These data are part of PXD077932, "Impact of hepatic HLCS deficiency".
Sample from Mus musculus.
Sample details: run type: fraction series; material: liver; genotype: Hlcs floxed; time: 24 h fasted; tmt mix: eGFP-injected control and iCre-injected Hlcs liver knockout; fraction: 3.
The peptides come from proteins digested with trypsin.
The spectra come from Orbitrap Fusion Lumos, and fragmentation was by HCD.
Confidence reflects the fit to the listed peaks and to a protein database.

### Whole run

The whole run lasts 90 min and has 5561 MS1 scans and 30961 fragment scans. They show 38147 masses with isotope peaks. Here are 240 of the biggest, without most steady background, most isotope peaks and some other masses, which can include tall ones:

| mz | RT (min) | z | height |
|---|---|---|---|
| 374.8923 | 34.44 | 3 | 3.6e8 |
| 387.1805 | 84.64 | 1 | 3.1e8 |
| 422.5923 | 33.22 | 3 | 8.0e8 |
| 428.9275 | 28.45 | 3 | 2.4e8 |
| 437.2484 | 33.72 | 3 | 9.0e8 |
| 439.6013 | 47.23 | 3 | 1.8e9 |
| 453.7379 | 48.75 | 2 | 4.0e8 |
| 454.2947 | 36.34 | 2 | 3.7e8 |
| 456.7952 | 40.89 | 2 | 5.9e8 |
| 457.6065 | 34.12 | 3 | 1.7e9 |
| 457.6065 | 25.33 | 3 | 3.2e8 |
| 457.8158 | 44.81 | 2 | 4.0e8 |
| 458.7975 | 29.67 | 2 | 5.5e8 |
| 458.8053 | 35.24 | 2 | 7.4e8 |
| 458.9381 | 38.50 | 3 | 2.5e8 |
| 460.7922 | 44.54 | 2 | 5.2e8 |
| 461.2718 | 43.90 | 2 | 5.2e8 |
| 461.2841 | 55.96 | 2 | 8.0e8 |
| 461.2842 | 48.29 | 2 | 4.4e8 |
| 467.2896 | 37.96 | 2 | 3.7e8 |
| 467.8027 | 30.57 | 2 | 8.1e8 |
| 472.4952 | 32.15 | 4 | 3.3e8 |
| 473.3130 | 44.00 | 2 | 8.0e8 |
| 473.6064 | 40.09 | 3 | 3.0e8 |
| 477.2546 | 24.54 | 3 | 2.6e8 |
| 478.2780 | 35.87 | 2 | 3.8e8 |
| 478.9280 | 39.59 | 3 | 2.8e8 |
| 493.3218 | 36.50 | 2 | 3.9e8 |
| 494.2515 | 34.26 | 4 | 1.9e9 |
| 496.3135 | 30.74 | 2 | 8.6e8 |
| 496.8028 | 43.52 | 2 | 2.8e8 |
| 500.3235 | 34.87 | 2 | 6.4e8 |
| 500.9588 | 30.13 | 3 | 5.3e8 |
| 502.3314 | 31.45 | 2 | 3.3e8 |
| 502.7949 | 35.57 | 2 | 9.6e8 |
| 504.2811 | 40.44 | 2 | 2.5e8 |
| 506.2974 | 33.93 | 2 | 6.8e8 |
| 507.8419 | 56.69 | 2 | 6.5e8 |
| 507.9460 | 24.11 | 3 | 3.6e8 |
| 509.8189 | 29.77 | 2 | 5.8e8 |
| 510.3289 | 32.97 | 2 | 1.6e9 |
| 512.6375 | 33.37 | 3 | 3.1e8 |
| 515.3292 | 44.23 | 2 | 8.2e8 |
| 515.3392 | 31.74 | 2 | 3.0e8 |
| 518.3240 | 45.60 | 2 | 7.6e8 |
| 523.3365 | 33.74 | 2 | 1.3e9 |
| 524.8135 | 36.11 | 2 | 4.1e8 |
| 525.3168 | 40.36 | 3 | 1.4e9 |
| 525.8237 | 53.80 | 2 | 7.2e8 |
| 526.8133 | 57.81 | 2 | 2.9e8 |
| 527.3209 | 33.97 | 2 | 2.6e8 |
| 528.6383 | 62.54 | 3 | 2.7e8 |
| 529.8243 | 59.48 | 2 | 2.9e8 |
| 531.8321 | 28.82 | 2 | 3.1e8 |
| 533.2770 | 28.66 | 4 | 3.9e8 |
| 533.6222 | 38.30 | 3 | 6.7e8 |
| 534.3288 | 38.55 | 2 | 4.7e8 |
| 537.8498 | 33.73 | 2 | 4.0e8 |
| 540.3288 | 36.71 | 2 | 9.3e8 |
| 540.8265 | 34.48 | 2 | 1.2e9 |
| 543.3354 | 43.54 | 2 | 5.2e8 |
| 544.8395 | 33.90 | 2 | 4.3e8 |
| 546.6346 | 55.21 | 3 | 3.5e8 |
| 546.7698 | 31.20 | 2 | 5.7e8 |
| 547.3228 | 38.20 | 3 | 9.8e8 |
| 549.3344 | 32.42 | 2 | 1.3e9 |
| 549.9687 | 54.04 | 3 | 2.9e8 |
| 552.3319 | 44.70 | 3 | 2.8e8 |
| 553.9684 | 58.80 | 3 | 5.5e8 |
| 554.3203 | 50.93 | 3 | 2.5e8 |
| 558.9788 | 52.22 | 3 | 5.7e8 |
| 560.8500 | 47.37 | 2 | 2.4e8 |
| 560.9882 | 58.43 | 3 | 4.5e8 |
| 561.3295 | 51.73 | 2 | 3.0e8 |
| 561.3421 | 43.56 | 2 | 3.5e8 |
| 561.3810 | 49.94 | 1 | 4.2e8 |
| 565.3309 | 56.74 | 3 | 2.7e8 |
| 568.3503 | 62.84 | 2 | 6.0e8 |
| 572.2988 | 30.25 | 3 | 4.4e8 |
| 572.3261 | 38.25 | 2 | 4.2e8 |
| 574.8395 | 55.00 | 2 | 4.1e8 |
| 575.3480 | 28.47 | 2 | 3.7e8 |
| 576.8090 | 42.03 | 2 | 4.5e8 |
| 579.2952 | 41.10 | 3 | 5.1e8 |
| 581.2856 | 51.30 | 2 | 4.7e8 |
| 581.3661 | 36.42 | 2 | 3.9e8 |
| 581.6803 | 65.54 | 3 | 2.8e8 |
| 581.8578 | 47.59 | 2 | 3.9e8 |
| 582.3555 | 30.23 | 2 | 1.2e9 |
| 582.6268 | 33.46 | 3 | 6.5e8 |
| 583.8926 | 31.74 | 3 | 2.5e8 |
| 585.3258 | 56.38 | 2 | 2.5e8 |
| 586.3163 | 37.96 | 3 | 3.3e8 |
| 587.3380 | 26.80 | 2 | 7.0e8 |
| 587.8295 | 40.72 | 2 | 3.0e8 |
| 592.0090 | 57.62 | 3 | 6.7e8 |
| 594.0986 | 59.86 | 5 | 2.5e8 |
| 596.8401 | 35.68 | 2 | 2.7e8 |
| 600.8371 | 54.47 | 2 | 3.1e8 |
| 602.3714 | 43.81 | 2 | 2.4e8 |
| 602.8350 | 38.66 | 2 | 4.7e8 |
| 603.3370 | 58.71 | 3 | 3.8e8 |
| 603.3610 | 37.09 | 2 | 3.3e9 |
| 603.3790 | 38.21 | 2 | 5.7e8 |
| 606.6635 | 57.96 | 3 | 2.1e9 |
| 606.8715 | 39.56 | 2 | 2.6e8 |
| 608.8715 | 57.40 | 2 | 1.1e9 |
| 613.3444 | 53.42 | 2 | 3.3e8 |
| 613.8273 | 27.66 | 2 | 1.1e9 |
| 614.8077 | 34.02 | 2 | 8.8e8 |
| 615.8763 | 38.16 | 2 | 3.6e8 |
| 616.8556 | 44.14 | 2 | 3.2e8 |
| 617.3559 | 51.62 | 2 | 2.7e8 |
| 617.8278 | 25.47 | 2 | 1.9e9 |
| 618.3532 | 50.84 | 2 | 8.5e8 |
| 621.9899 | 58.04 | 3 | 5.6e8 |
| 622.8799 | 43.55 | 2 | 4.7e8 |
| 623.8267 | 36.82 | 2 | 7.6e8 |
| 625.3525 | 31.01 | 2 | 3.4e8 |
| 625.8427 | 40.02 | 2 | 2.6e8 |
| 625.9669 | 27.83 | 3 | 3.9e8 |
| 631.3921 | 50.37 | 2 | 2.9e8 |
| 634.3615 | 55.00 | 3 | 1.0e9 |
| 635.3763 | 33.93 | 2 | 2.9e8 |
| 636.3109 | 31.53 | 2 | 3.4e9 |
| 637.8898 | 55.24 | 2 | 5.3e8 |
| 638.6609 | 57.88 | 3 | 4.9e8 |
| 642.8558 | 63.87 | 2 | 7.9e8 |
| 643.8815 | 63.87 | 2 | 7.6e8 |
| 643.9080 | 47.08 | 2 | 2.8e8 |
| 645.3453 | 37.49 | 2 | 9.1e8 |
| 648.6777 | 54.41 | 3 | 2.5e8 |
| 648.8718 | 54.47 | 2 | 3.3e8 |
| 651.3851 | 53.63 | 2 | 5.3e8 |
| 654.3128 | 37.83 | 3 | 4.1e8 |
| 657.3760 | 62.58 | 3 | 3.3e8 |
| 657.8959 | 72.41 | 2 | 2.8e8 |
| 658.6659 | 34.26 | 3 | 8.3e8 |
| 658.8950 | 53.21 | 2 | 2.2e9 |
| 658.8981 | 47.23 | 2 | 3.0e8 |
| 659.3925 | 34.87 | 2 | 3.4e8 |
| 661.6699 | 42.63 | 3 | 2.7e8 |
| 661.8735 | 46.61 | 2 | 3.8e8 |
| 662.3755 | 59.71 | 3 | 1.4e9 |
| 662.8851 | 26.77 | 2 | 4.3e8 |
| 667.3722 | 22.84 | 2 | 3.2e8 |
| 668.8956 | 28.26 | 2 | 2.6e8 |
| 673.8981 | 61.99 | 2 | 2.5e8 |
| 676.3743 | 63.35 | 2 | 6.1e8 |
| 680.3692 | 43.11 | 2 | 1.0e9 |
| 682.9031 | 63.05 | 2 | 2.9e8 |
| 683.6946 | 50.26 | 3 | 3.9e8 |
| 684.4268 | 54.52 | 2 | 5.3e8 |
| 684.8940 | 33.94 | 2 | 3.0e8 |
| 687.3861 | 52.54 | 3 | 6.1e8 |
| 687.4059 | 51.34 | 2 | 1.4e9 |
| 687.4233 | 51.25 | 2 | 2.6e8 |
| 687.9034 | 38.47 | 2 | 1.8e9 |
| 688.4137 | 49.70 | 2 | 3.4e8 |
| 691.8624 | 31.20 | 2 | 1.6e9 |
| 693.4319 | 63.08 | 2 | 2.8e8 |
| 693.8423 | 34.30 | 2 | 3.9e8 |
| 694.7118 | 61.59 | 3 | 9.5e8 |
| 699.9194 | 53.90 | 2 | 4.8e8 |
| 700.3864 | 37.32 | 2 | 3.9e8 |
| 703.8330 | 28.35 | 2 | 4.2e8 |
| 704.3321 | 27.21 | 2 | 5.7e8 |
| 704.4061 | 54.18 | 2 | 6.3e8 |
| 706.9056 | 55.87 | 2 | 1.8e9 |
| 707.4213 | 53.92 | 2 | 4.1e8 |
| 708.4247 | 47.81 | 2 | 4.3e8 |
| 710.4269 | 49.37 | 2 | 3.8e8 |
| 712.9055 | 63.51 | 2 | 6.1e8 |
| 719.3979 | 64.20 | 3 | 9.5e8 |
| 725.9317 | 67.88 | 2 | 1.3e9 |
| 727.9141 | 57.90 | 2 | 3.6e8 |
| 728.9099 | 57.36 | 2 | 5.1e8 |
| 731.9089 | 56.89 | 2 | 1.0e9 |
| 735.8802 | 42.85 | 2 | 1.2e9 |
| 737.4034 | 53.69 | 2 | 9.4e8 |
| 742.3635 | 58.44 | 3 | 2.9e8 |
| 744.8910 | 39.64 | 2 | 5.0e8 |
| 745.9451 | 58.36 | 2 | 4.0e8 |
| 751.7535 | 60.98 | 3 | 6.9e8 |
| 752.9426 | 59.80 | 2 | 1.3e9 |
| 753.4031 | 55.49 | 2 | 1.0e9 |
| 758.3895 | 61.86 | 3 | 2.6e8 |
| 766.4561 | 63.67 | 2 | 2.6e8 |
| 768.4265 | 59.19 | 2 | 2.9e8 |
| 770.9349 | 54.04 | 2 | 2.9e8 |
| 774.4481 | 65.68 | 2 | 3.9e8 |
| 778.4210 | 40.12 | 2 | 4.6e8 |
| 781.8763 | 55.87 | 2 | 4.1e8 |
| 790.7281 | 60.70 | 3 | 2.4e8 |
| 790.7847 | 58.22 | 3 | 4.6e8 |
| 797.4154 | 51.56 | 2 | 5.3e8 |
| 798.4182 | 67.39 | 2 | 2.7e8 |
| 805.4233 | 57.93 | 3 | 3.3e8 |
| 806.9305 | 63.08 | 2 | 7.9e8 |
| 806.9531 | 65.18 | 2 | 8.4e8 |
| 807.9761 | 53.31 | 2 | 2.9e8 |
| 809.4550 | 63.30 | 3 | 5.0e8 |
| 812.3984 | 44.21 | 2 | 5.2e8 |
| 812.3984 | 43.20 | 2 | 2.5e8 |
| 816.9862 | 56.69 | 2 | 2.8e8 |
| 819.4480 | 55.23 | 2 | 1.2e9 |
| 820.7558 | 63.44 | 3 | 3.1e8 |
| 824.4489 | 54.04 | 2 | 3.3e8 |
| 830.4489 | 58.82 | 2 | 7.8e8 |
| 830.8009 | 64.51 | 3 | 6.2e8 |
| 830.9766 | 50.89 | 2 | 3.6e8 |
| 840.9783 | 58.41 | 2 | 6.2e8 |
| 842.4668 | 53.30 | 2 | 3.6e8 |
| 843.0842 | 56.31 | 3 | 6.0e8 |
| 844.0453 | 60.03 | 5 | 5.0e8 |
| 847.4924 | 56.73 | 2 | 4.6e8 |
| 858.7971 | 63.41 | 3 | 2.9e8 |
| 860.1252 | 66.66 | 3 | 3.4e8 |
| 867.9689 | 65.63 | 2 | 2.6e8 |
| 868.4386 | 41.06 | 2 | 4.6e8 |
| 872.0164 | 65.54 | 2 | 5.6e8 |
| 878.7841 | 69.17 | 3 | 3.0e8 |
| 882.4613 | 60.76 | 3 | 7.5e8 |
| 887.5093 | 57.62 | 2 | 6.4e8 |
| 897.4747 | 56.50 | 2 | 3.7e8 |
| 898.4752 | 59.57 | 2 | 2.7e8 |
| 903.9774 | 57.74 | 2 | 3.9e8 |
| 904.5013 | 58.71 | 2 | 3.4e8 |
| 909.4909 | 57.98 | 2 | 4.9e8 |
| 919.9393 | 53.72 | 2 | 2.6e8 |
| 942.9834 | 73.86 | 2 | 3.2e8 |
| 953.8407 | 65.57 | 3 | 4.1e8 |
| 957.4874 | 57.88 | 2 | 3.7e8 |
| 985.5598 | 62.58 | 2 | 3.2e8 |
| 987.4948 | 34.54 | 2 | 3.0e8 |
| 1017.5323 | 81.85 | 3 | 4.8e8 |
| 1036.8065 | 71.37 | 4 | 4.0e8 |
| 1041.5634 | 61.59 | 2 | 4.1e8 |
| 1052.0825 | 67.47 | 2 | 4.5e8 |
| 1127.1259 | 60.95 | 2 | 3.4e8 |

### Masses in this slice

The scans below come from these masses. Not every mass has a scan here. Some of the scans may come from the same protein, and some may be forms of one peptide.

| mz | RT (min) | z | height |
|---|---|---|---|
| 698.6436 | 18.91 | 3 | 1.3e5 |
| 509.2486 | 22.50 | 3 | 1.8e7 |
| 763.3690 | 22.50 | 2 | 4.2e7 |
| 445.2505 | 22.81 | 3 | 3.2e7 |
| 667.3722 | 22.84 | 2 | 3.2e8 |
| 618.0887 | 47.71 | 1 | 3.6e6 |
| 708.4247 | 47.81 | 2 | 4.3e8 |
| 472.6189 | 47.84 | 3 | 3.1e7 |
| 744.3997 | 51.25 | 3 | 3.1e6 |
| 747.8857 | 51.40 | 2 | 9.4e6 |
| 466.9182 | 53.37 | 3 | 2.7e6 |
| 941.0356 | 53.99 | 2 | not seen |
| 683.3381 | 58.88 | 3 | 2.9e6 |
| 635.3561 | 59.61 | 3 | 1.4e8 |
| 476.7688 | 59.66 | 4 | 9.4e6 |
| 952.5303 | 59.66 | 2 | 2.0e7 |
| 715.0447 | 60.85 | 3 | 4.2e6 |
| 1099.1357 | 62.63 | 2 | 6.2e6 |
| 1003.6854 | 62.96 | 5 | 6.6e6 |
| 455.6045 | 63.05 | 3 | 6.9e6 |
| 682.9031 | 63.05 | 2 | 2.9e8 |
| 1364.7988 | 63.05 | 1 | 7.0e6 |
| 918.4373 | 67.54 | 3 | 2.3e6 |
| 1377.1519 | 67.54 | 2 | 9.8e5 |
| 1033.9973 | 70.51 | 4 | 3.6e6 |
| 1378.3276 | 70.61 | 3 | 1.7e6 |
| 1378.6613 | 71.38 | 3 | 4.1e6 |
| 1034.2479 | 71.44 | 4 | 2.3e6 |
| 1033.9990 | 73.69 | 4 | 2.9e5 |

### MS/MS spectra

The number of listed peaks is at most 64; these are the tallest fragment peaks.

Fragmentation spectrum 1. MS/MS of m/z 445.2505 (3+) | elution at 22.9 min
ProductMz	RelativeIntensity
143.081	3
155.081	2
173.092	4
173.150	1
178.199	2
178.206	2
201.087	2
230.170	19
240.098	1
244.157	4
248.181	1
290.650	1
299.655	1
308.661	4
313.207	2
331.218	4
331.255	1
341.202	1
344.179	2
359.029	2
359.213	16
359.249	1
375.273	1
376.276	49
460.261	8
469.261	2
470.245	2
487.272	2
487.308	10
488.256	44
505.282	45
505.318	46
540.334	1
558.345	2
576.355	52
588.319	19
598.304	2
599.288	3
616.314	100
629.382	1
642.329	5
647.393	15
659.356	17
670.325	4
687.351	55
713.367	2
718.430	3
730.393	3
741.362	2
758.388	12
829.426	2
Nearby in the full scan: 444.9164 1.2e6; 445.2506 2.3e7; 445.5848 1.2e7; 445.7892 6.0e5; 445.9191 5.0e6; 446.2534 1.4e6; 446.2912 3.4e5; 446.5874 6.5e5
Peaks accounted for:
| m/z | ion |
|---|---|
| 143.081 | internal AA |
| 173.092 | internal AE-CO |
| 201.087 | internal AE |
| 230.170 | tag ion |
| 244.157 | y2-H2O^2 |
| 331.218 | a1 |
| 359.213 | b1 |
| 359.249 | y1-NH3 |
| 376.276 | y1 |
| 460.261 | a2 |
| 470.245 | b2-H2O |
| 487.308 | y2-H2O |
| 488.256 | b2 |
| 505.318 | y2 |
| 558.345 | y3-H2O |
| 576.355 | y3 |
| 588.319 | a3 |
| 598.304 | b3-H2O |
| 599.288 | b3-NH3 |
| 616.314 | b3 |
| 629.382 | y4-H2O |
| 647.393 | y4 |
| 659.356 | a4 |
| 670.325 | b4-NH3 |
| 687.351 | b4 |
| 718.430 | y5 |
| 730.393 | a5 |
| 741.362 | b5-NH3 |
| 758.388 | b5 |
| 829.426 | b6 |
Proposed peptide: [TMT6plex]-EEQAAAEK[TMT6plex] 99%

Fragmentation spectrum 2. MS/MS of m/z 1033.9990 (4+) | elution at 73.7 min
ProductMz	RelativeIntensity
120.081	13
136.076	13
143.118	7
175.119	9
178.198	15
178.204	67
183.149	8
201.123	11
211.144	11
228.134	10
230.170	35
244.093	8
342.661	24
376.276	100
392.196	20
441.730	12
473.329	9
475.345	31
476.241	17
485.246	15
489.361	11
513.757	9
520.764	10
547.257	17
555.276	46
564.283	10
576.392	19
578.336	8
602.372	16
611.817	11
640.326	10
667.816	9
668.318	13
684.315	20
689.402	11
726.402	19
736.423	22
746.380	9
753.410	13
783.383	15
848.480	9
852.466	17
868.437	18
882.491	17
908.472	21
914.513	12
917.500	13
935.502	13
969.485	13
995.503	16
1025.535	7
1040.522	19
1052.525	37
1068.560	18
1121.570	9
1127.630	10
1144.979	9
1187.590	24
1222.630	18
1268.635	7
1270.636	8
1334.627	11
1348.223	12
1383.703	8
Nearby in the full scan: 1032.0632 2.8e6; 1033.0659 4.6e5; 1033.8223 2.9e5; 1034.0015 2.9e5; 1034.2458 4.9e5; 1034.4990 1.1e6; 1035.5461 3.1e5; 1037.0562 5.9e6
Peaks accounted for:
| m/z | ion |
|---|---|
| 120.081 | F immonium |
| 136.076 | Y immonium |
| 201.123 | internal TV |
| 228.134 | internal NI |
| 230.170 | tag ion |
| 244.093 | internal EN |
| 376.276 | y1 |
| 475.345 | y2 |
| 476.241 | b7-H2O^2 |
| 485.246 | b7^2 |
| 520.764 | b8^2 |
| 576.392 | y3 |
| 611.817 | y10^2 |
| 640.326 | b4 |
| 667.816 | b10^2 |
| 668.318 | b10^2 isotope |
| 736.423 | y4 |
| 753.410 | b5 |
| 868.437 | b6 |
| 908.472 | y6 |
| 914.513 | y17-H2O^2 |
| 969.485 | b7 |
| 995.503 | y7 |
| 1040.522 | b8 |
| 1052.525 | y8 |
| 1187.590 | b9 |
| 1222.630 | y10 |
| 1270.636 | b10-CH4SO |
| 1334.627 | b10 |
Proposed peptide: [TMT6plex]-GHSELDTAFM[Oxidation]YC[Carbamidomethyl]DGQSENILGGLGLGLGSGDC[Carbamidomethyl]TVK[TMT6plex] 90%

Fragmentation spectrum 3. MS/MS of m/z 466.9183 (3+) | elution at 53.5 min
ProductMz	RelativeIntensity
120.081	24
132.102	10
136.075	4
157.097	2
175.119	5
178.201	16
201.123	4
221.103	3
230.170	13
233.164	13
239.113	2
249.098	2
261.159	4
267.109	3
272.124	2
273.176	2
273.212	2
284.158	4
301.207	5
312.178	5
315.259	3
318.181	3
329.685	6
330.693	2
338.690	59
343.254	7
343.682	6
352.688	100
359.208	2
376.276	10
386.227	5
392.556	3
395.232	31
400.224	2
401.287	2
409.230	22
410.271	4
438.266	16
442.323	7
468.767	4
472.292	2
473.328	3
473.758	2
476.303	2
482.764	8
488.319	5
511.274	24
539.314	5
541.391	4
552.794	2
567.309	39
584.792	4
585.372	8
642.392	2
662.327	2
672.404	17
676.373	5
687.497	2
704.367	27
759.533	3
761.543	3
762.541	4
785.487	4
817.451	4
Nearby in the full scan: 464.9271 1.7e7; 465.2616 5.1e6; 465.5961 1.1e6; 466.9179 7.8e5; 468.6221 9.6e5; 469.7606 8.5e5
Peaks accounted for:
| m/z | ion |
|---|---|
| 120.081 | F immonium |
| 132.102 | y1 |
| 230.170 | tag ion |
| 233.164 | internal IF-CO |
| 239.113 | internal HE-CO |
| 249.098 | internal HE-H2O |
| 261.159 | internal IF |
| 267.109 | internal HE |
| 273.212 | a1 |
| 284.158 | b3^2 |
| 301.207 | b1 |
| 318.181 | internal IFG |
| 343.682 | b4-H2O^2 |
| 352.688 | b4^2 |
| 400.224 | b5-H2O^2 |
| 409.230 | b5^2 |
| 410.271 | a2 |
| 438.266 | b2 |
| 473.758 | b6-H2O^2 |
| 482.764 | b6^2 |
| 511.274 | b7^2 |
| 539.314 | a3 |
| 567.309 | b3 |
| 584.792 | b8^2 |
| 676.373 | a4 |
| 704.367 | b4 |
| 817.451 | b5 |
Proposed peptide: [TMT6plex]-AHEHIFGM[Oxidation]VL 99%

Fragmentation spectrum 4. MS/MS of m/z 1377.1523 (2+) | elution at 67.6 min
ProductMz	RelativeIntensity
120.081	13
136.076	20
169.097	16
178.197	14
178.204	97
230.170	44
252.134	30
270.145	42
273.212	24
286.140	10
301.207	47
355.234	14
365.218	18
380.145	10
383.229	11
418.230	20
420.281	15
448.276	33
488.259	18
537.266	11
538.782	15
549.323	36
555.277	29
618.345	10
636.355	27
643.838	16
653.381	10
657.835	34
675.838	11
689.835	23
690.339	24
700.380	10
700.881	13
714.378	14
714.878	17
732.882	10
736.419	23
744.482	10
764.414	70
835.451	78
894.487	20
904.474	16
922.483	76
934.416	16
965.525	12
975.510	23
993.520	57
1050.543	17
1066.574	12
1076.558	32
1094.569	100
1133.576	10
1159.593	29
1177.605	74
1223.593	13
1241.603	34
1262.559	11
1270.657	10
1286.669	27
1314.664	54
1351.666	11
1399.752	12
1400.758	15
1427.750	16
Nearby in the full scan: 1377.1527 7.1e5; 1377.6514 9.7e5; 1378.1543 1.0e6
Peaks accounted for:
| m/z | ion |
|---|---|
| 120.081 | F immonium |
| 136.076 | Y immonium |
| 169.097 | internal PA |
| 230.170 | tag ion |
| 252.134 | internal PAT-H2O |
| 270.145 | internal PAT |
| 273.212 | a1 |
| 286.140 | internal IGD |
| 301.207 | b1 |
| 380.145 | internal DYT |
| 383.229 | internal LPAT |
| 420.281 | a2 |
| 448.276 | b2 |
| 549.323 | b3 |
| 555.277 | internal PATIGD |
| 618.345 | b4-H2O |
| 636.355 | b4 |
| 689.835 | b11^2 |
| 690.339 | b11^2 isotope |
| 736.419 | a5 |
| 764.414 | b5 |
| 835.451 | b6 |
| 894.487 | a7 |
| 904.474 | b7-H2O |
| 922.483 | b7 |
| 965.525 | a8 |
| 975.510 | b8-H2O |
| 993.520 | b8 |
| 1066.574 | a9 |
| 1076.558 | b9-H2O |
| 1094.569 | b9 |
| 1177.605 | b10-CH4SO |
| 1223.593 | b10-H2O |
| 1241.603 | b10 |
| 1262.559 | y11 |
| 1314.664 | b11-CH4SO |
| 1427.750 | b12-CH4SO |
Proposed peptide: [TMT6plex]-AFTSQASATM[Oxidation]HLPATIGDYTDFY 99%

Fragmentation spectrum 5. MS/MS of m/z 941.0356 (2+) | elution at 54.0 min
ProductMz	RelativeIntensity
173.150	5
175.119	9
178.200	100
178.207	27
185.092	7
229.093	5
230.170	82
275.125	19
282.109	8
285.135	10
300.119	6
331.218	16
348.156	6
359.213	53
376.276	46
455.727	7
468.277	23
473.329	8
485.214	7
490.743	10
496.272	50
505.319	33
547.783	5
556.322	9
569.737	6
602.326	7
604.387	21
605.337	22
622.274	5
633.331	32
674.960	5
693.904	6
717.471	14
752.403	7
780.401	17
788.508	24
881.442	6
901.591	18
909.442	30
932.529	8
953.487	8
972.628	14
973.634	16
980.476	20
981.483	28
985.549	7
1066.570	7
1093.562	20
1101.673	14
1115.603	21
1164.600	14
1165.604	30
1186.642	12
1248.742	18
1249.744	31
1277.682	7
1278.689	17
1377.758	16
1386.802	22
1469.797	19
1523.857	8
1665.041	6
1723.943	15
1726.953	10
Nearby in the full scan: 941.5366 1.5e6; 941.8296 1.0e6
Peaks accounted for:
| m/z | ion |
|---|---|
| 230.170 | tag ion |
| 275.125 | internal HH |
| 285.135 | internal HF |
| 331.218 | a1 |
| 348.156 | internal FEA |
| 359.213 | b1 |
| 376.276 | y1 |
| 468.277 | a2 |
| 485.214 | internal HFEA |
| 490.743 | b6^2 |
| 496.272 | b2 |
| 505.319 | y2 |
| 604.387 | y3 |
| 605.337 | a3 |
| 633.331 | b3 |
| 717.471 | y4 |
| 752.403 | a4 |
| 780.401 | b4 |
| 788.508 | y5 |
| 881.442 | a5 |
| 901.591 | y6 |
| 909.442 | b5 |
| 932.529 | prec-NH3^2 |
| 972.628 | y7 |
| 973.634 | y7 isotope |
| 980.476 | b6 |
| 1093.562 | b7 |
| 1101.673 | y8 |
| 1164.600 | b8 |
| 1248.742 | y9 |
| 1277.682 | b9 |
Proposed peptide: [TMT6plex]-EHHFEAIALVEK[TMT6plex] 99%

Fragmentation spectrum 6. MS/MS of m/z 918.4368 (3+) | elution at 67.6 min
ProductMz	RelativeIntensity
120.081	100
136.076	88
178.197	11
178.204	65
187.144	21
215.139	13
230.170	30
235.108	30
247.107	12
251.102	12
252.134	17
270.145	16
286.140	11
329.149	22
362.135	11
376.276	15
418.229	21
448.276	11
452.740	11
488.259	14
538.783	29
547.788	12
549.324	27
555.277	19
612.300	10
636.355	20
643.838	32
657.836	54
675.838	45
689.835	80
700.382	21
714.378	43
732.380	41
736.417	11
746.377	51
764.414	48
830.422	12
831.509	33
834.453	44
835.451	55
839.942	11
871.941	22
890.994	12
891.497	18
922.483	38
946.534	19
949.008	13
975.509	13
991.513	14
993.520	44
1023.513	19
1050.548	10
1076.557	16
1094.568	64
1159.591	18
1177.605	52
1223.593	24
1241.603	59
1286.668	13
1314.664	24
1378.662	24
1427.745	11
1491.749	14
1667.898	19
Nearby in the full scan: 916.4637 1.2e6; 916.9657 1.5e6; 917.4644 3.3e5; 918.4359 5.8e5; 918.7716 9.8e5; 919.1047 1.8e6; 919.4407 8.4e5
The same neutral mass as scan 4, in a different charge state and at about the same time. Shared peaks include scan 4's b4, b5, b6, b7, b8, b9, b10 and b11^2.
Peaks accounted for:
| m/z | ion |
|---|---|
| 120.081 | F immonium |
| 136.076 | Y immonium |
| 187.144 | internal TI-CO |
| 215.139 | internal TI |
| 230.170 | tag ion |
| 252.134 | internal PAT-H2O |
| 270.145 | internal PAT |
| 286.140 | internal IGD |
| 329.149 | y2 |
| 448.276 | b2 |
| 549.324 | b3 |
| 555.277 | internal PATIGD |
| 636.355 | b4 |
| 689.835 | b11^2 |
| 736.417 | a5 |
| 746.377 | b12^2 |
| 764.414 | b5 |
| 830.422 | b14^2 |
| 835.451 | b6 |
| 871.941 | b15-H2O^2 |
| 922.483 | b7 |
| 975.509 | b8-H2O |
| 993.520 | b8 |
| 1023.513 | b18^2 |
| 1076.557 | b9-H2O |
| 1094.568 | b9 |
| 1177.605 | b10-CH4SO |
| 1223.593 | b10-H2O |
| 1241.603 | b10 |
| 1314.664 | b11-CH4SO |
| 1378.662 | b11 |
| 1427.745 | b12-CH4SO |
| 1491.749 | b12 |
Proposed peptide: [TMT6plex]-AFTSQASATM[Oxidation]HLPATIGDYTDFY 99%

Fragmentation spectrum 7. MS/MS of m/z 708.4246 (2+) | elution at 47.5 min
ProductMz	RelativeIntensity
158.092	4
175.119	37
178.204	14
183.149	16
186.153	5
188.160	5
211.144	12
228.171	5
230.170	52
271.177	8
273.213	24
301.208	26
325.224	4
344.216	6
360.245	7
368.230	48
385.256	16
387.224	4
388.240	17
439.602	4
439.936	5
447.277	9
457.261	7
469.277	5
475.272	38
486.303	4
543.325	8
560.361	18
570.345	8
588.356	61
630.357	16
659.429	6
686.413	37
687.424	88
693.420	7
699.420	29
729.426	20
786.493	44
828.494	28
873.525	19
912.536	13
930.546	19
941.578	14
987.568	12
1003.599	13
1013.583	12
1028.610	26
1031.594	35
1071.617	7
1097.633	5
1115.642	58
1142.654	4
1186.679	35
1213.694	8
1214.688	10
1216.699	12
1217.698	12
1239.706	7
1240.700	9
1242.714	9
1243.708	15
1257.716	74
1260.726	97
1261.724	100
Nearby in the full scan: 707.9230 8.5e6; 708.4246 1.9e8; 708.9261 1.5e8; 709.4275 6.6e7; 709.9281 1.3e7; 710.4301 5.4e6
Peaks accounted for:
| m/z | ion |
|---|---|
| 158.092 | y1-NH3 |
| 175.119 | y1 |
| 183.149 | internal PI-CO |
| 211.144 | internal PI |
| 230.170 | tag ion |
| 271.177 | y2-NH3 |
| 273.213 | a1 |
| 301.208 | b1 |
| 360.245 | a2 |
| 368.230 | y3-NH3 |
| 385.256 | y3 |
| 387.224 | internal SSIV |
| 388.240 | b2 |
| 447.277 | a3 |
| 457.261 | b3-H2O |
| 469.277 | y4-NH3 |
| 475.272 | b3 |
| 486.303 | y4 |
| 543.325 | y5 |
| 560.361 | a4 |
| 570.345 | b4-H2O |
| 588.356 | b4 |
| 630.357 | y6 |
| 659.429 | a5 |
| 687.424 | b5 |
| 699.420 | prec-H2O^2 |
| 729.426 | y7 |
| 786.493 | b6 |
| 828.494 | y8 |
| 873.525 | b7 |
| 912.536 | b8-H2O |
| 930.546 | b8 |
| 941.578 | y9 |
| 1003.599 | a9 |
| 1013.583 | b9-H2O |
| 1028.610 | y10 |
| 1031.594 | b9 |
| 1097.633 | y11-H2O |
| 1115.642 | y11 |
Proposed peptide: [TMT6plex]-ASSIVVSGTPIR 99%

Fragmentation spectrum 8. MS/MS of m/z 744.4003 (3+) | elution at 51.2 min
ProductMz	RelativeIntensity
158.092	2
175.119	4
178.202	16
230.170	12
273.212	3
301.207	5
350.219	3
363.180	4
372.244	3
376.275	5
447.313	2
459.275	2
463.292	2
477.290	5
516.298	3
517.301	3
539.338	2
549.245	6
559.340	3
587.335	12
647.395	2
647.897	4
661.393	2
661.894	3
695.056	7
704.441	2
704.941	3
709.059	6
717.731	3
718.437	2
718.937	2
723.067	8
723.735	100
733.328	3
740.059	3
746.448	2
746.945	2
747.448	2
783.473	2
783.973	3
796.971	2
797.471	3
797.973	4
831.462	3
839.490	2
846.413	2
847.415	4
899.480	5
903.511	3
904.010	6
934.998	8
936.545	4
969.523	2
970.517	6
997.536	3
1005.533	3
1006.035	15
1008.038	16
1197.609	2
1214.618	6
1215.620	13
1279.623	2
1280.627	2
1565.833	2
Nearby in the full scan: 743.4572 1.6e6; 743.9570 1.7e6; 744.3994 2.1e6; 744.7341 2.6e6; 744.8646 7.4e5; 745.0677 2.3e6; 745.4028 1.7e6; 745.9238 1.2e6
Peaks accounted for:
| m/z | ion |
|---|---|
| 158.092 | y1-NH3 |
| 175.119 | y1 |
| 230.170 | tag ion |
| 273.212 | a1 |
| 301.207 | b1 |
| 363.180 | y3 |
| 372.244 | b2 |
| 459.275 | b3 |
| 477.290 | b8^2 |
| 516.298 | b4 |
| 517.301 | b9-NH3^2 |
| 559.340 | a5 |
| 587.335 | b5 |
| 661.393 | b12^2 |
| 661.894 | b12^2 isotope |
| 723.067 | prec-CH4SO^3 |
| 733.328 | y7-CH4SO |
| 746.448 | b14^2 |
| 746.945 | b14^2 isotope |
| 747.448 | b14^2 2nd isotope |
| 796.971 | b15^2 |
| 797.471 | b7 |
| 846.413 | y8-CH4SO |
| 936.545 | b8-NH3 |
| 1214.618 | y12-CH4SO |
Proposed peptide: [TMT6plex]-AASGAPLRPATVLGTM[Oxidation]EMGR 98%

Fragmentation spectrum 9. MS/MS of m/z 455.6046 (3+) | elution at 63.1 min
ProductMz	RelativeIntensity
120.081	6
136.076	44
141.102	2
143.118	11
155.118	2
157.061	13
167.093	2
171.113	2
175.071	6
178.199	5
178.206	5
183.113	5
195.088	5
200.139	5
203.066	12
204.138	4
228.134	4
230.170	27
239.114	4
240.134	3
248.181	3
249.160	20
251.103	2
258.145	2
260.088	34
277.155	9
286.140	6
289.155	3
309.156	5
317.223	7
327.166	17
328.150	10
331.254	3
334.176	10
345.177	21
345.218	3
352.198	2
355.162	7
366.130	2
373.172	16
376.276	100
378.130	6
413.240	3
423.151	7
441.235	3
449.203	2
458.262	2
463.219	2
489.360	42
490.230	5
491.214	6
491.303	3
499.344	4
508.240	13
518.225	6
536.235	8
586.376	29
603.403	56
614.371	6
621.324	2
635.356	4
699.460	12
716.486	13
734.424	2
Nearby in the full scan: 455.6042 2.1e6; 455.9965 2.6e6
Peaks accounted for:
| m/z | ion |
|---|---|
| 136.076 | Y immonium |
| 143.118 | internal GI-CO |
| 171.113 | internal GI |
| 175.071 | a2 |
| 200.139 | internal IN-CO |
| 203.066 | b2 |
| 228.134 | internal IN |
| 230.170 | tag ion |
| 249.160 | internal IY-CO |
| 260.088 | b3 |
| 277.155 | internal IY |
| 286.140 | internal DGI |
| 334.176 | internal GIY |
| 345.177 | a4 |
| 355.162 | b4-H2O |
| 373.172 | b4 |
| 376.276 | y1 |
| 449.203 | internal DGIY |
| 489.360 | y2 |
| 508.240 | a5 |
| 518.225 | b5-H2O |
| 536.235 | b5 |
| 586.376 | y3-NH3 |
| 603.403 | y3 |
| 699.460 | y4-NH3 |
| 716.486 | y4 |
Proposed peptide: SDGIYIINLK[TMT6plex] 99%

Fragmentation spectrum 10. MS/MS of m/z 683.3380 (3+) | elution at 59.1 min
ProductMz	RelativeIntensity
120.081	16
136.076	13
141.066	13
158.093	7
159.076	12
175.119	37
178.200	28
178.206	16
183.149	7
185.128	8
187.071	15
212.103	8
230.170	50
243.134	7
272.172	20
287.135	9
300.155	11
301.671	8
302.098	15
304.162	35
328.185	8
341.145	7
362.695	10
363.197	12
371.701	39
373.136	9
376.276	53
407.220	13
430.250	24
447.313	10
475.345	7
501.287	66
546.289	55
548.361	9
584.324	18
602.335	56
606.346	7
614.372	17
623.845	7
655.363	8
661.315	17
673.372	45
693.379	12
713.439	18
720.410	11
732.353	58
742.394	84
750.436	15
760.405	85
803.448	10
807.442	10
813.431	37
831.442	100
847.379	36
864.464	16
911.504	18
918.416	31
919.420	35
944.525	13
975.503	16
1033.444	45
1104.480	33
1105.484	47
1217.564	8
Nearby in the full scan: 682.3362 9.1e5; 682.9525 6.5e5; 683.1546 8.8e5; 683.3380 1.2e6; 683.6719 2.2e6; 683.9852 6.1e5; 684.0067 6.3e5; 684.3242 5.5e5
Peaks accounted for:
| m/z | ion |
|---|---|
| 141.066 | internal AS-H2O |
| 158.093 | y1-NH3 |
| 159.076 | internal AS |
| 175.119 | y1 |
| 185.128 | internal AL |
| 187.071 | internal AD |
| 230.170 | tag ion |
| 243.134 | internal LE |
| 287.135 | y2-NH3 |
| 300.155 | internal LAD |
| 302.098 | internal DAD |
| 304.162 | y2 |
| 373.136 | internal ADAD |
| 430.250 | b2 |
| 501.287 | b3 |
| 546.289 | y4 |
| 584.324 | b4-H2O |
| 602.335 | b4 |
| 655.363 | b5-H2O |
| 661.315 | y5 |
| 673.372 | b5 |
| 732.353 | y6 |
| 742.394 | b6-H2O |
| 760.405 | b6 |
| 803.448 | a7 |
| 813.431 | b7-H2O |
| 831.442 | b7 |
| 847.379 | y7 |
| 918.416 | y8 |
| 919.420 | y8 isotope |
| 944.525 | b8 |
| 1033.444 | y9 |
| 1104.480 | y10 |
| 1217.564 | y11 |
Proposed peptide: [TMT6plex]-AEATASALADADADLEER 99%

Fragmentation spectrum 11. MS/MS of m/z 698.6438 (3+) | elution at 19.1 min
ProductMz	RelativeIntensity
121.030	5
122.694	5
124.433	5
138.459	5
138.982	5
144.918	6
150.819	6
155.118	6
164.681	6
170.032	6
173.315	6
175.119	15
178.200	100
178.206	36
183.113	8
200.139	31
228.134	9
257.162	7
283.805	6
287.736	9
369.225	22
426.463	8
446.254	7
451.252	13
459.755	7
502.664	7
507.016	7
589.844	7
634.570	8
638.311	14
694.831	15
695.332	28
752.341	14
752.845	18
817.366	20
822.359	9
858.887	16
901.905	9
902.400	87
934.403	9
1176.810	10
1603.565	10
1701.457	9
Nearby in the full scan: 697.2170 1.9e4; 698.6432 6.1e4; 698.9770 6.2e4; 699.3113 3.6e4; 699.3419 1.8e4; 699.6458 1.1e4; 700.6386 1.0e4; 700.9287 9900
Peaks accounted for: nothing assigned
Proposed peptide: unknown

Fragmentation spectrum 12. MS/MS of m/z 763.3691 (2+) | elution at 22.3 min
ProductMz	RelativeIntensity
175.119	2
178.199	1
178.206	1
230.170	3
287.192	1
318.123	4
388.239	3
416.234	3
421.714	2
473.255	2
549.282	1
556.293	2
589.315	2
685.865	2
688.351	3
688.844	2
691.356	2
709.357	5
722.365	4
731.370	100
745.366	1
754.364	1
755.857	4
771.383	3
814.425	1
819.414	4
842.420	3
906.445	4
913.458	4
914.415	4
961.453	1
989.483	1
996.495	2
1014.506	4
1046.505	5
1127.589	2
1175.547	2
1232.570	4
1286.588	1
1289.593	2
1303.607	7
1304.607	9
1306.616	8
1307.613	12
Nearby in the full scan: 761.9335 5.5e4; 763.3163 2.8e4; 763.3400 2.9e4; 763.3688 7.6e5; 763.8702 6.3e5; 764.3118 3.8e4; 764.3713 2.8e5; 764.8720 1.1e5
Peaks accounted for:
| m/z | ion |
|---|---|
| 175.119 | y1 |
| 230.170 | tag ion |
| 287.192 | b1 |
| 318.123 | y2-NH3 |
| 388.239 | a2 |
| 416.234 | b2 |
| 473.255 | b3 |
| 549.282 | y4 |
| 556.293 | b4-CH4SO |
| 691.356 | y6 |
| 731.370 | prec-CH4SO^2 |
| 754.364 | prec-H2O^2 |
| 771.383 | b6-CH4SO |
| 819.414 | y7 |
| 842.420 | b7-CH4SO |
| 906.445 | y8 |
| 913.458 | b8-CH4SO |
| 989.483 | y9-CH4SO |
| 1014.506 | b9-CH4SO |
| 1046.505 | y10-CH4SO |
| 1127.589 | b10-CH4SO |
| 1175.547 | y11-CH4SO |
Proposed peptide: [TMT6plex]-GEGM[Oxidation]SQAATIC[Carbamidomethyl]R 90%

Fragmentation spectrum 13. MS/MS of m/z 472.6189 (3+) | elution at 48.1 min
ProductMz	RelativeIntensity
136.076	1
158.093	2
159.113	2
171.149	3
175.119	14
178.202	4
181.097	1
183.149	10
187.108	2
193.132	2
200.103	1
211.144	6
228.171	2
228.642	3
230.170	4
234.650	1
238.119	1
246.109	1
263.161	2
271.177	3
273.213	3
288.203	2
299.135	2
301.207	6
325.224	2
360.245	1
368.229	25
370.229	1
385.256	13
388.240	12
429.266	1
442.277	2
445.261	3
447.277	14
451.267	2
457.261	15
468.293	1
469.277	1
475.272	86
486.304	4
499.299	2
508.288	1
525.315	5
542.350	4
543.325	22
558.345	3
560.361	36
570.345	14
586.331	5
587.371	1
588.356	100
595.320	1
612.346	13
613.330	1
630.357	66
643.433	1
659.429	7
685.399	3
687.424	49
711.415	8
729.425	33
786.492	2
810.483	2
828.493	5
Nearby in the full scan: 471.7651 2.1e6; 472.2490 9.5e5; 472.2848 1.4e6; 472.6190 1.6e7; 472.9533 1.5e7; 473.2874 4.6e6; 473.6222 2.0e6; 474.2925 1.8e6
The same neutral mass as scan 7, at another charge. Recurring here: that scan's b6, y1, y3, y4, y5, y6, y7 and y8.
Peaks accounted for:
| m/z | ion |
|---|---|
| 158.093 | y1-NH3 |
| 159.113 | internal VS-CO |
| 175.119 | y1 |
| 183.149 | internal PI-CO |
| 187.108 | internal VS |
| 193.132 | y3^2 |
| 211.144 | internal PI |
| 230.170 | tag ion |
| 234.650 | y4-H2O^2 |
| 246.109 | internal SGT |
| 263.161 | y5-H2O^2 |
| 271.177 | y2-NH3 |
| 273.213 | a1 |
| 288.203 | y2 |
| 301.207 | b1 |
| 360.245 | a2 |
| 368.229 | y3-NH3 |
| 370.229 | b2-H2O |
| 385.256 | y3 |
| 388.240 | b2 |
| 447.277 | a3 |
| 457.261 | b3-H2O |
| 468.293 | y4-H2O |
| 469.277 | y4-NH3 |
| 475.272 | b3 |
| 486.304 | y4 |
| 525.315 | y5-H2O |
| 543.325 | y5 |
| 560.361 | a4 |
| 570.345 | b4-H2O |
| 588.356 | b4 |
| 612.346 | y6-H2O |
| 613.330 | y6-NH3 |
| 630.357 | y6 |
| 659.429 | a5 |
| 687.424 | b5 |
| 711.415 | y7-H2O |
| 729.425 | y7 |
| 786.492 | b6 |
| 810.483 | y8-H2O |
| 828.493 | y8 |
Proposed peptide: [TMT6plex]-ASSIVVSGTPIR 99%

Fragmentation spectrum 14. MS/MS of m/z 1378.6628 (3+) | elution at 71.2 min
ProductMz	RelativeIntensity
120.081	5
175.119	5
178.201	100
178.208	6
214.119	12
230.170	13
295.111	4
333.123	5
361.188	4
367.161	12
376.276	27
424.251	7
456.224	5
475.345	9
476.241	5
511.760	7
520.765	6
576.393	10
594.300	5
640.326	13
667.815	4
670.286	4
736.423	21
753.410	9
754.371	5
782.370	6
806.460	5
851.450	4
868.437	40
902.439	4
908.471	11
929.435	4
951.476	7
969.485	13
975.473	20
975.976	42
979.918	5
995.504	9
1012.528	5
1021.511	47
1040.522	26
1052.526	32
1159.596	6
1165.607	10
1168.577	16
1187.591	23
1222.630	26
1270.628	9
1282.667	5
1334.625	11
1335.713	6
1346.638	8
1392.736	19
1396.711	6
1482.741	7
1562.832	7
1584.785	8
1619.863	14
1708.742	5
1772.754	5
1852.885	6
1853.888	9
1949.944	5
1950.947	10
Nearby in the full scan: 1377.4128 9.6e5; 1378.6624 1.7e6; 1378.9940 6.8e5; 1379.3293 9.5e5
Peaks accounted for:
| m/z | ion |
|---|---|
| 120.081 | F immonium |
| 230.170 | tag ion |
| 295.111 | internal FM[Oxidation] |
| 376.276 | y1 |
| 424.251 | b2 |
| 475.345 | y2 |
| 476.241 | b7-H2O^2 |
| 511.760 | b8-H2O^2 |
| 520.765 | b8^2 |
| 576.393 | y3 |
| 594.300 | b9^2 |
| 640.326 | b4 |
| 667.815 | b10^2 |
| 736.423 | y4 |
| 753.410 | b5 |
| 851.450 | y5 |
| 868.437 | b6 |
| 908.471 | y6 |
| 951.476 | b7-H2O |
| 969.485 | b7 |
| 995.504 | y7 |
| 1012.528 | a8 |
| 1040.522 | b8 |
| 1052.526 | y8 |
| 1159.596 | a9 |
| 1165.607 | y9 |
| 1187.591 | b9 |
| 1222.630 | y10 |
| 1270.628 | b10-CH4SO |
| 1334.625 | b10 |
| 1335.713 | y11 |
| 1392.736 | y12 |
| 1562.832 | y14 |
| 1619.863 | y15 |
| 1708.742 | b13-CH4SO |
| 1772.754 | b13 |
Proposed peptide: [TMT6plex]-GHSELDTAFM[Oxidation]YC[Carbamidomethyl]DGQSENILGGLGLGLGSGDC[Carbamidomethyl]TVK[TMT6plex] via the M+1 peak 98%

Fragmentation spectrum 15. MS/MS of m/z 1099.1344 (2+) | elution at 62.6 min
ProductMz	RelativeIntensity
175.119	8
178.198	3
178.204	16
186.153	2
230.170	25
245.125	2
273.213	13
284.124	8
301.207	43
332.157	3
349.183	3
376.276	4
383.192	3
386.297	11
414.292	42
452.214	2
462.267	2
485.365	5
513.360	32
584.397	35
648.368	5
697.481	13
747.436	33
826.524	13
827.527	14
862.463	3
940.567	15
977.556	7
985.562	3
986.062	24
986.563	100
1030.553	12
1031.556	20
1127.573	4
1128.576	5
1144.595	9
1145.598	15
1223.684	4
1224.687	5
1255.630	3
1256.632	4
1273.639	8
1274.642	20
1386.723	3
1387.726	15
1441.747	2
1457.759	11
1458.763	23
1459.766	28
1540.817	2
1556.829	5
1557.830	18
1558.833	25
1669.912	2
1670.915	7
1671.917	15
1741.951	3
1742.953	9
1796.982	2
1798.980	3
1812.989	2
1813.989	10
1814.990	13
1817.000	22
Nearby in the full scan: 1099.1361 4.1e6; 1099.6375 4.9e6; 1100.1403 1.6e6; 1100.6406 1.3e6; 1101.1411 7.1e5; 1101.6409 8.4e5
Peaks accounted for:
| m/z | ion |
|---|---|
| 175.119 | y1 |
| 230.170 | tag ion |
| 245.125 | y2-NH3 |
| 273.213 | a1 |
| 284.124 | internal PAD |
| 301.207 | b1 |
| 332.157 | y3-NH3 |
| 349.183 | y3 |
| 383.192 | internal PADV |
| 462.267 | y4 |
| 648.368 | y6 |
| 747.436 | y7 |
| 862.463 | y8 |
| 1030.553 | y10 |
| 1127.573 | y11-NH3 |
| 1128.576 | y11-NH3 isotope |
| 1144.595 | y11 |
| 1255.630 | y12-H2O |
| 1256.632 | y12-H2O isotope |
| 1273.639 | y12 |
| 1386.723 | y13 |
| 1457.759 | y14 |
| 1556.829 | y15 |
| 1669.912 | y16 |
Proposed peptide: [TMT6plex]-ARAIVAIENPADVSVISSR 99%

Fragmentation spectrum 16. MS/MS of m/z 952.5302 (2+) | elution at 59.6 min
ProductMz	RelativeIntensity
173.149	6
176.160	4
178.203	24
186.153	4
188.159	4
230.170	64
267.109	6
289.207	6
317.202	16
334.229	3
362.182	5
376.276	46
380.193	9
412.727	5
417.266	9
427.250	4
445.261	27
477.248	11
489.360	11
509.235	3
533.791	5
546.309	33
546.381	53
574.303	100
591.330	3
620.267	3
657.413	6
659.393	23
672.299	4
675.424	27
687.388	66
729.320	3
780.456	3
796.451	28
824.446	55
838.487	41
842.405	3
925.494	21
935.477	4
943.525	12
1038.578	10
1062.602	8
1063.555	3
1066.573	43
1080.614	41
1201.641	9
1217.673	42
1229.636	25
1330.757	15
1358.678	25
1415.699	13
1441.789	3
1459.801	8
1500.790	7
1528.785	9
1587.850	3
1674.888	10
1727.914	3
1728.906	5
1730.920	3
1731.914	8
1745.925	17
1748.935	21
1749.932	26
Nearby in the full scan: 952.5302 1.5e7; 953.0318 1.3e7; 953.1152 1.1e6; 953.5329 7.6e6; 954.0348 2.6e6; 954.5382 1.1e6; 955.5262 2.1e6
Peaks accounted for:
| m/z | ion |
|---|---|
| 230.170 | tag ion |
| 267.109 | internal HE |
| 289.207 | a1 |
| 317.202 | b1 |
| 362.182 | internal ELH-H2O |
| 376.276 | y1 |
| 380.193 | internal ELH |
| 417.266 | a2 |
| 427.250 | b2-H2O |
| 445.261 | b2 |
| 477.248 | b6^2 |
| 489.360 | y2 |
| 509.235 | internal ELHE |
| 533.791 | b7^2 |
| 546.309 | a3 |
| 546.381 | y3 |
| 574.303 | b3 |
| 657.413 | y4-H2O |
| 659.393 | a4 |
| 675.424 | y4 |
| 687.388 | b4 |
| 796.451 | a5 |
| 824.446 | b5 |
| 838.487 | y5 |
| 935.477 | b6-H2O |
| 943.525 | prec-H2O^2 |
| 1038.578 | a7 |
| 1062.602 | y7-H2O |
| 1066.573 | b7 |
| 1080.614 | y7 |
| 1201.641 | a8 |
| 1217.673 | y8 |
| 1229.636 | b8 |
| 1330.757 | y9 |
| 1358.678 | b9 |
| 1415.699 | b10 |
| 1441.789 | y10-H2O |
| 1459.801 | y10 |
| 1500.790 | a11 |
| 1528.785 | b11 |
| 1587.850 | y11 |
Proposed peptide: [TMT6plex]-SQELHELYEGLK[TMT6plex] 99%

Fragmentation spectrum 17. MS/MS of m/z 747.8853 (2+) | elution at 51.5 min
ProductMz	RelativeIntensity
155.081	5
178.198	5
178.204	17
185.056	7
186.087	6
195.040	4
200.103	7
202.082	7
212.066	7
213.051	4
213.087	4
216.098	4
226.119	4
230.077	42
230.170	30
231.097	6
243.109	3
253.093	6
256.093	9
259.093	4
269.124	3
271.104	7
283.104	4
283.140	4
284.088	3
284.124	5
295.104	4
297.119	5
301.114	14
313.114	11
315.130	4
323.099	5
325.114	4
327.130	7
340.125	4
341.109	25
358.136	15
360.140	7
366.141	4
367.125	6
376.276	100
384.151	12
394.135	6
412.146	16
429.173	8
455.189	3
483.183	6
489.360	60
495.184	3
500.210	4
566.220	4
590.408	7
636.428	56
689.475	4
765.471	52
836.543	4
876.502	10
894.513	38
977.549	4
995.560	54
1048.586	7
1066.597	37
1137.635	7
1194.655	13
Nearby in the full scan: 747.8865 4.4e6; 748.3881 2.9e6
Peaks accounted for:
| m/z | ion |
|---|---|
| 186.087 | internal NA |
| 200.103 | internal AGA |
| 202.082 | a2 |
| 212.066 | b2-H2O |
| 213.051 | b2-NH3 |
| 213.087 | internal TE-H2O |
| 230.077 | b2 |
| 230.170 | tag ion |
| 231.097 | internal TE |
| 243.109 | internal NAG |
| 259.093 | internal EE |
| 283.104 | b3-H2O |
| 284.088 | b3-NH3 |
| 301.114 | b3 |
| 340.125 | b4-H2O |
| 341.109 | b4-NH3 |
| 358.136 | b4 |
| 360.140 | internal TEE |
| 376.276 | y1 |
| 412.146 | b5-NH3 |
| 429.173 | b5 |
| 483.183 | b6-NH3 |
| 489.360 | y2 |
| 500.210 | b6 |
| 636.428 | y3 |
| 765.471 | y4 |
| 876.502 | y5-H2O |
| 894.513 | y5 |
| 977.549 | y6-H2O |
| 995.560 | y6 |
| 1048.586 | y7-H2O |
| 1066.597 | y7 |
| 1137.635 | y8 |
| 1194.655 | y9 |
Proposed peptide: DNAGAATEEFIK[TMT6plex] 99%

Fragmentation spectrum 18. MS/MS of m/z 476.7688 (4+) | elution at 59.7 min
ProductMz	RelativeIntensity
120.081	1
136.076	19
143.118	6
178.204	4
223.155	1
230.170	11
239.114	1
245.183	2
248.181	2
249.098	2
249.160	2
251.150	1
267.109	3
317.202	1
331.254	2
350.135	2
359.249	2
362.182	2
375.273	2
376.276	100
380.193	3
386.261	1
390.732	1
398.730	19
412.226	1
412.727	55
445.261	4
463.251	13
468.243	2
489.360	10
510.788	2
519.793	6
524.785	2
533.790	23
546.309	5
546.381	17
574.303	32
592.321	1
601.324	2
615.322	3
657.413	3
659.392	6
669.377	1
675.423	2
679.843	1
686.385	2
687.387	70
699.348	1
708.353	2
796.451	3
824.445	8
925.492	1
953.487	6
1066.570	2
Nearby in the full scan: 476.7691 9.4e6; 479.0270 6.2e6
Same neutral mass as scan 16, in a different charge state and at about the same time. Recurring here: that scan's b4, b5, b7, b7^2, y1, y2, y3 and y4.
Peaks accounted for:
| m/z | ion |
|---|---|
| 136.076 | Y immonium |
| 223.155 | internal LH-CO |
| 230.170 | tag ion |
| 239.114 | internal HE-CO |
| 245.183 | y2^2 |
| 249.098 | internal HE-H2O |
| 251.150 | internal LH |
| 267.109 | internal HE |
| 317.202 | b1 |
| 350.135 | internal YEG |
| 359.249 | y1-NH3 |
| 362.182 | internal ELH-H2O |
| 376.276 | y1 |
| 380.193 | internal ELH |
| 412.727 | b5^2 |
| 445.261 | b2 |
| 468.243 | b6-H2O^2 |
| 489.360 | y2 |
| 524.785 | b7-H2O^2 |
| 533.790 | b7^2 |
| 546.309 | a3 |
| 546.381 | y3 |
| 574.303 | b3 |
| 615.322 | b8^2 |
| 657.413 | y4-H2O |
| 659.392 | a4 |
| 669.377 | b4-H2O |
| 675.423 | y4 |
| 679.843 | b9^2 |
| 687.387 | b4 |
| 699.348 | b10-H2O^2 |
| 708.353 | b10^2 |
| 796.451 | a5 |
| 824.445 | b5 |
| 925.492 | a6 |
| 953.487 | b6 |
| 1066.570 | b7 |
Proposed peptide: [TMT6plex]-SQELHELYEGLK[TMT6plex] 99%

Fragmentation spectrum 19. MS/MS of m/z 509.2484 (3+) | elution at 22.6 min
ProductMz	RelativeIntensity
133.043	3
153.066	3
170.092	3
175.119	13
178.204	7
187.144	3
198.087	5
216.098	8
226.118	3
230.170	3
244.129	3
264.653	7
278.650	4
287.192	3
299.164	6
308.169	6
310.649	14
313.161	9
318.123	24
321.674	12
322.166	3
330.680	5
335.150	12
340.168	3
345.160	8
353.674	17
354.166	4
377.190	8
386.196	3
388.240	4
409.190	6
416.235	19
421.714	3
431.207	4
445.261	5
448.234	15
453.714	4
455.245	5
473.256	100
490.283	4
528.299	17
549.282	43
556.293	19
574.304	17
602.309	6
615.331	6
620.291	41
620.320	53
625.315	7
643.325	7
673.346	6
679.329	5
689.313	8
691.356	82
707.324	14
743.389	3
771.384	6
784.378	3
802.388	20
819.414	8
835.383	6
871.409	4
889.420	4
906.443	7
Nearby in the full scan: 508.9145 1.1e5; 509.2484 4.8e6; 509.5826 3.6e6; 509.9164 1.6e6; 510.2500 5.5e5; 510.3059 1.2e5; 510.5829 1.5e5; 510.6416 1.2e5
The same neutral mass as scan 12, in a different charge state and at about the same time. Shared peaks include that scan's b1, b2, b3, y1, y4, y6, y7 and y8.
Peaks accounted for:
| m/z | ion |
|---|---|
| 133.043 | C(cam) immonium |
| 175.119 | y1 |
| 198.087 | internal SQ-H2O |
| 216.098 | internal SQ |
| 226.118 | internal AAT-H2O |
| 230.170 | tag ion |
| 244.129 | internal AAT |
| 287.192 | b1 |
| 318.123 | y2-NH3 |
| 335.150 | y2 |
| 388.240 | a2 |
| 416.235 | b2 |
| 431.207 | y3-NH3 |
| 445.261 | a3 |
| 448.234 | y3 |
| 455.245 | b3-H2O |
| 473.256 | b3 |
| 549.282 | y4 |
| 556.293 | b4-CH4SO |
| 602.309 | y5-H2O |
| 620.291 | b4 |
| 620.320 | y5 |
| 643.325 | b5-CH4SO |
| 673.346 | y6-H2O |
| 679.329 | a5 |
| 689.313 | b5-H2O |
| 691.356 | y6 |
| 707.324 | b5 |
| 771.384 | b6-CH4SO |
| 802.388 | y7-NH3 |
| 819.414 | y7 |
| 835.383 | b6 |
| 889.420 | y8-NH3 |
| 906.443 | y8 |
Proposed peptide: [TMT6plex]-GEGM[Oxidation]SQAATIC[Carbamidomethyl]R 99%

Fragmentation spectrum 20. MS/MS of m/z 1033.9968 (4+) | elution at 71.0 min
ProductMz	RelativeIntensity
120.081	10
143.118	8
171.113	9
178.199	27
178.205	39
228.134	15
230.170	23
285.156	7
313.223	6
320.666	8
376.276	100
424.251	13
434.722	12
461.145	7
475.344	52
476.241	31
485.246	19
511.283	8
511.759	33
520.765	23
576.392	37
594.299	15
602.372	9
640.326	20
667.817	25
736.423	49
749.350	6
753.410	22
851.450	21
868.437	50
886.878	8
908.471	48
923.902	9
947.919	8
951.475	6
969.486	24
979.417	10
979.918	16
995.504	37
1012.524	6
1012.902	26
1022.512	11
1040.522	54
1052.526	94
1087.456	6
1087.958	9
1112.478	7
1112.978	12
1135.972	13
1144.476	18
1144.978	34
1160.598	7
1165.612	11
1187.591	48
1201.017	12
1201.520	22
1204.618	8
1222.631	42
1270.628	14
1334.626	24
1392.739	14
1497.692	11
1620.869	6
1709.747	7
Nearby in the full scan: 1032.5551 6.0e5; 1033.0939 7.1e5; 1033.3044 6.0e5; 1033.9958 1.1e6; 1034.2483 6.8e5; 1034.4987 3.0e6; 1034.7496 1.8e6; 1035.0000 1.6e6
The same precursor as scan 2, but 3 min earlier. Shared peaks include scan 2's y1, y2, y3, y4, y6, y7, y8 and y10.
Peaks accounted for:
| m/z | ion |
|---|---|
| 120.081 | F immonium |
| 143.118 | internal LG-CO |
| 171.113 | internal LG |
| 228.134 | internal NI |
| 230.170 | tag ion |
| 285.156 | internal GGLG |
| 320.666 | b4^2 |
| 376.276 | y1 |
| 424.251 | b2 |
| 434.722 | b6^2 |
| 461.145 | internal C[Carbamidomethyl]DGQ |
| 475.344 | y2 |
| 476.241 | b7-H2O^2 |
| 485.246 | b7^2 |
| 511.283 | b3 |
| 511.759 | b8-H2O^2 |
| 520.765 | b8^2 |
| 576.392 | y3 |
| 594.299 | b9^2 |
| 640.326 | b4 |
| 667.817 | b10^2 |
| 736.423 | y4 |
| 749.350 | b11^2 |
| 753.410 | b5 |
| 851.450 | y5 |
| 868.437 | b6 |
| 886.878 | b13^2 |
| 908.471 | y6 |
| 951.475 | b7-H2O |
| 969.486 | b7 |
| 979.417 | b15^2 |
| 979.918 | b15^2 isotope |
| 995.504 | y7 |
| 1012.524 | a8 |
| 1022.512 | b8-H2O |
| 1040.522 | b8 |
| 1052.526 | y8 |
| 1087.456 | b17^2 |
| 1087.958 | b17^2 isotope |
| 1135.972 | b18-NH3^2 |
| 1144.476 | b18^2 |
| 1144.978 | b18^2 isotope |
| 1165.612 | y9 |
| 1187.591 | b9 |
| 1201.017 | b19^2 |
| 1201.520 | b19^2 isotope |
| 1204.618 | y10-H2O |
| 1222.631 | y10 |
| 1270.628 | b10-CH4SO |
| 1334.626 | b10 |
| 1392.739 | y12 |
| 1497.692 | b11 |
Proposed peptide: [TMT6plex]-GHSELDTAFM[Oxidation]YC[Carbamidomethyl]DGQSENILGGLGLGLGSGDC[Carbamidomethyl]TVK[TMT6plex] 99%

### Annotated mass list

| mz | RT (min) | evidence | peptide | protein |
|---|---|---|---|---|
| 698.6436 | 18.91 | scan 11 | not assigned | - |
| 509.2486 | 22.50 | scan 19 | [TMT6plex]-GEGM[Oxidation]SQAATIC[Carbamidomethyl]R | Fah |
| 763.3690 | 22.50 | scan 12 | [TMT6plex]-GEGM[Oxidation]SQAATIC[Carbamidomethyl]R | Fah |
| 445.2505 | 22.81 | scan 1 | [TMT6plex]-EEQAAAEK[TMT6plex] | Rpsa |
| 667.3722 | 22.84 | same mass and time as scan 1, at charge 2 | [TMT6plex]-EEQAAAEK[TMT6plex] | Rpsa |
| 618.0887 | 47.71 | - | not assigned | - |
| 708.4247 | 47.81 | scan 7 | [TMT6plex]-ASSIVVSGTPIR | Fah |
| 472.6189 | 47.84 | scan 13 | [TMT6plex]-ASSIVVSGTPIR | Fah |
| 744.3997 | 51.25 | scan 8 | [TMT6plex]-AASGAPLRPATVLGTM[Oxidation]EMGR | Akr7a2 |
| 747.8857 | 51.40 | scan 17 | DNAGAATEEFIK[TMT6plex] | Aldoc |
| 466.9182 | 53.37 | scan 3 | [TMT6plex]-AHEHIFGM[Oxidation]VL | Fah |
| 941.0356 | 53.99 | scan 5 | [TMT6plex]-EHHFEAIALVEK[TMT6plex] | Akr7a2 |
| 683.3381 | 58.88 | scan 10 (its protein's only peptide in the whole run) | [TMT6plex]-AEATASALADADADLEER | Chmp2a (rests on one peptide) |
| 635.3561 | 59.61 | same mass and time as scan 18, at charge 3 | [TMT6plex]-SQELHELYEGLK[TMT6plex] | Pdxk |
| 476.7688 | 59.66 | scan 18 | [TMT6plex]-SQELHELYEGLK[TMT6plex] | Pdxk |
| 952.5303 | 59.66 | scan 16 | [TMT6plex]-SQELHELYEGLK[TMT6plex] | Pdxk |
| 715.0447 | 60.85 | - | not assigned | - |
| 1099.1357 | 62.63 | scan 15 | [TMT6plex]-ARAIVAIENPADVSVISSR | Rpsa |
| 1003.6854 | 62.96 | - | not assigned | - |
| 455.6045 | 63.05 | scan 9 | SDGIYIINLK[TMT6plex] | Rpsa |
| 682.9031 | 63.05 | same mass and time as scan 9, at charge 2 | SDGIYIINLK[TMT6plex] | Rpsa |
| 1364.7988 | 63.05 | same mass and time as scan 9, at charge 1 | SDGIYIINLK[TMT6plex] | Rpsa |
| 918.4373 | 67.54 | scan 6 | [TMT6plex]-AFTSQASATM[Oxidation]HLPATIGDYTDFY | Fah |
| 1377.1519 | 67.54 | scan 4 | [TMT6plex]-AFTSQASATM[Oxidation]HLPATIGDYTDFY | Fah |
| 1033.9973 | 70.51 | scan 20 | [TMT6plex]-GHSELDTAFM[Oxidation]YC[Carbamidomethyl]DGQSENILGGLGLGLGSGDC[Carbamidomethyl]TVK[TMT6plex] | Akr7a2 |
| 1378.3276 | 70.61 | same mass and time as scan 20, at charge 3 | [TMT6plex]-GHSELDTAFM[Oxidation]YC[Carbamidomethyl]DGQSENILGGLGLGLGSGDC[Carbamidomethyl]TVK[TMT6plex] | Akr7a2 |
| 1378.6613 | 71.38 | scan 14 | [TMT6plex]-GHSELDTAFM[Oxidation]YC[Carbamidomethyl]DGQSENILGGLGLGLGSGDC[Carbamidomethyl]TVK[TMT6plex] via the M+1 peak | Akr7a2 |
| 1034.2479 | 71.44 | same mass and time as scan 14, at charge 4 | [TMT6plex]-GHSELDTAFM[Oxidation]YC[Carbamidomethyl]DGQSENILGGLGLGLGSGDC[Carbamidomethyl]TVK[TMT6plex] via the M+1 peak | Akr7a2 |
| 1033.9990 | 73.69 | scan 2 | [TMT6plex]-GHSELDTAFM[Oxidation]YC[Carbamidomethyl]DGQSENILGGLGLGLGSGDC[Carbamidomethyl]TVK[TMT6plex] | Akr7a2 |

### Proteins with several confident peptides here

- Scans 1, 9 and 15: 3 peptides of Small ribosomal subunit protein uS2 (Rpsa, P14206). These scans cover residues 43-52, 62-80 and 213-220 of its 295 residues.
- Scans 2, 5, 8, 14 and 20: 3 peptides of Aflatoxin B1 aldehyde reductase member 2 (Akr7a2, Q8CG76). These scans cover residues 38-57, 75-109 and 275-286 of its 367 residues.
- Scans 3, 4, 6, 7, 12, 13 and 19: 4 peptides of Fumarylacetoacetase (Fah, P35505). These scans cover residues 106-128, 163-174, 221-230 and 305-316 of its 419 residues.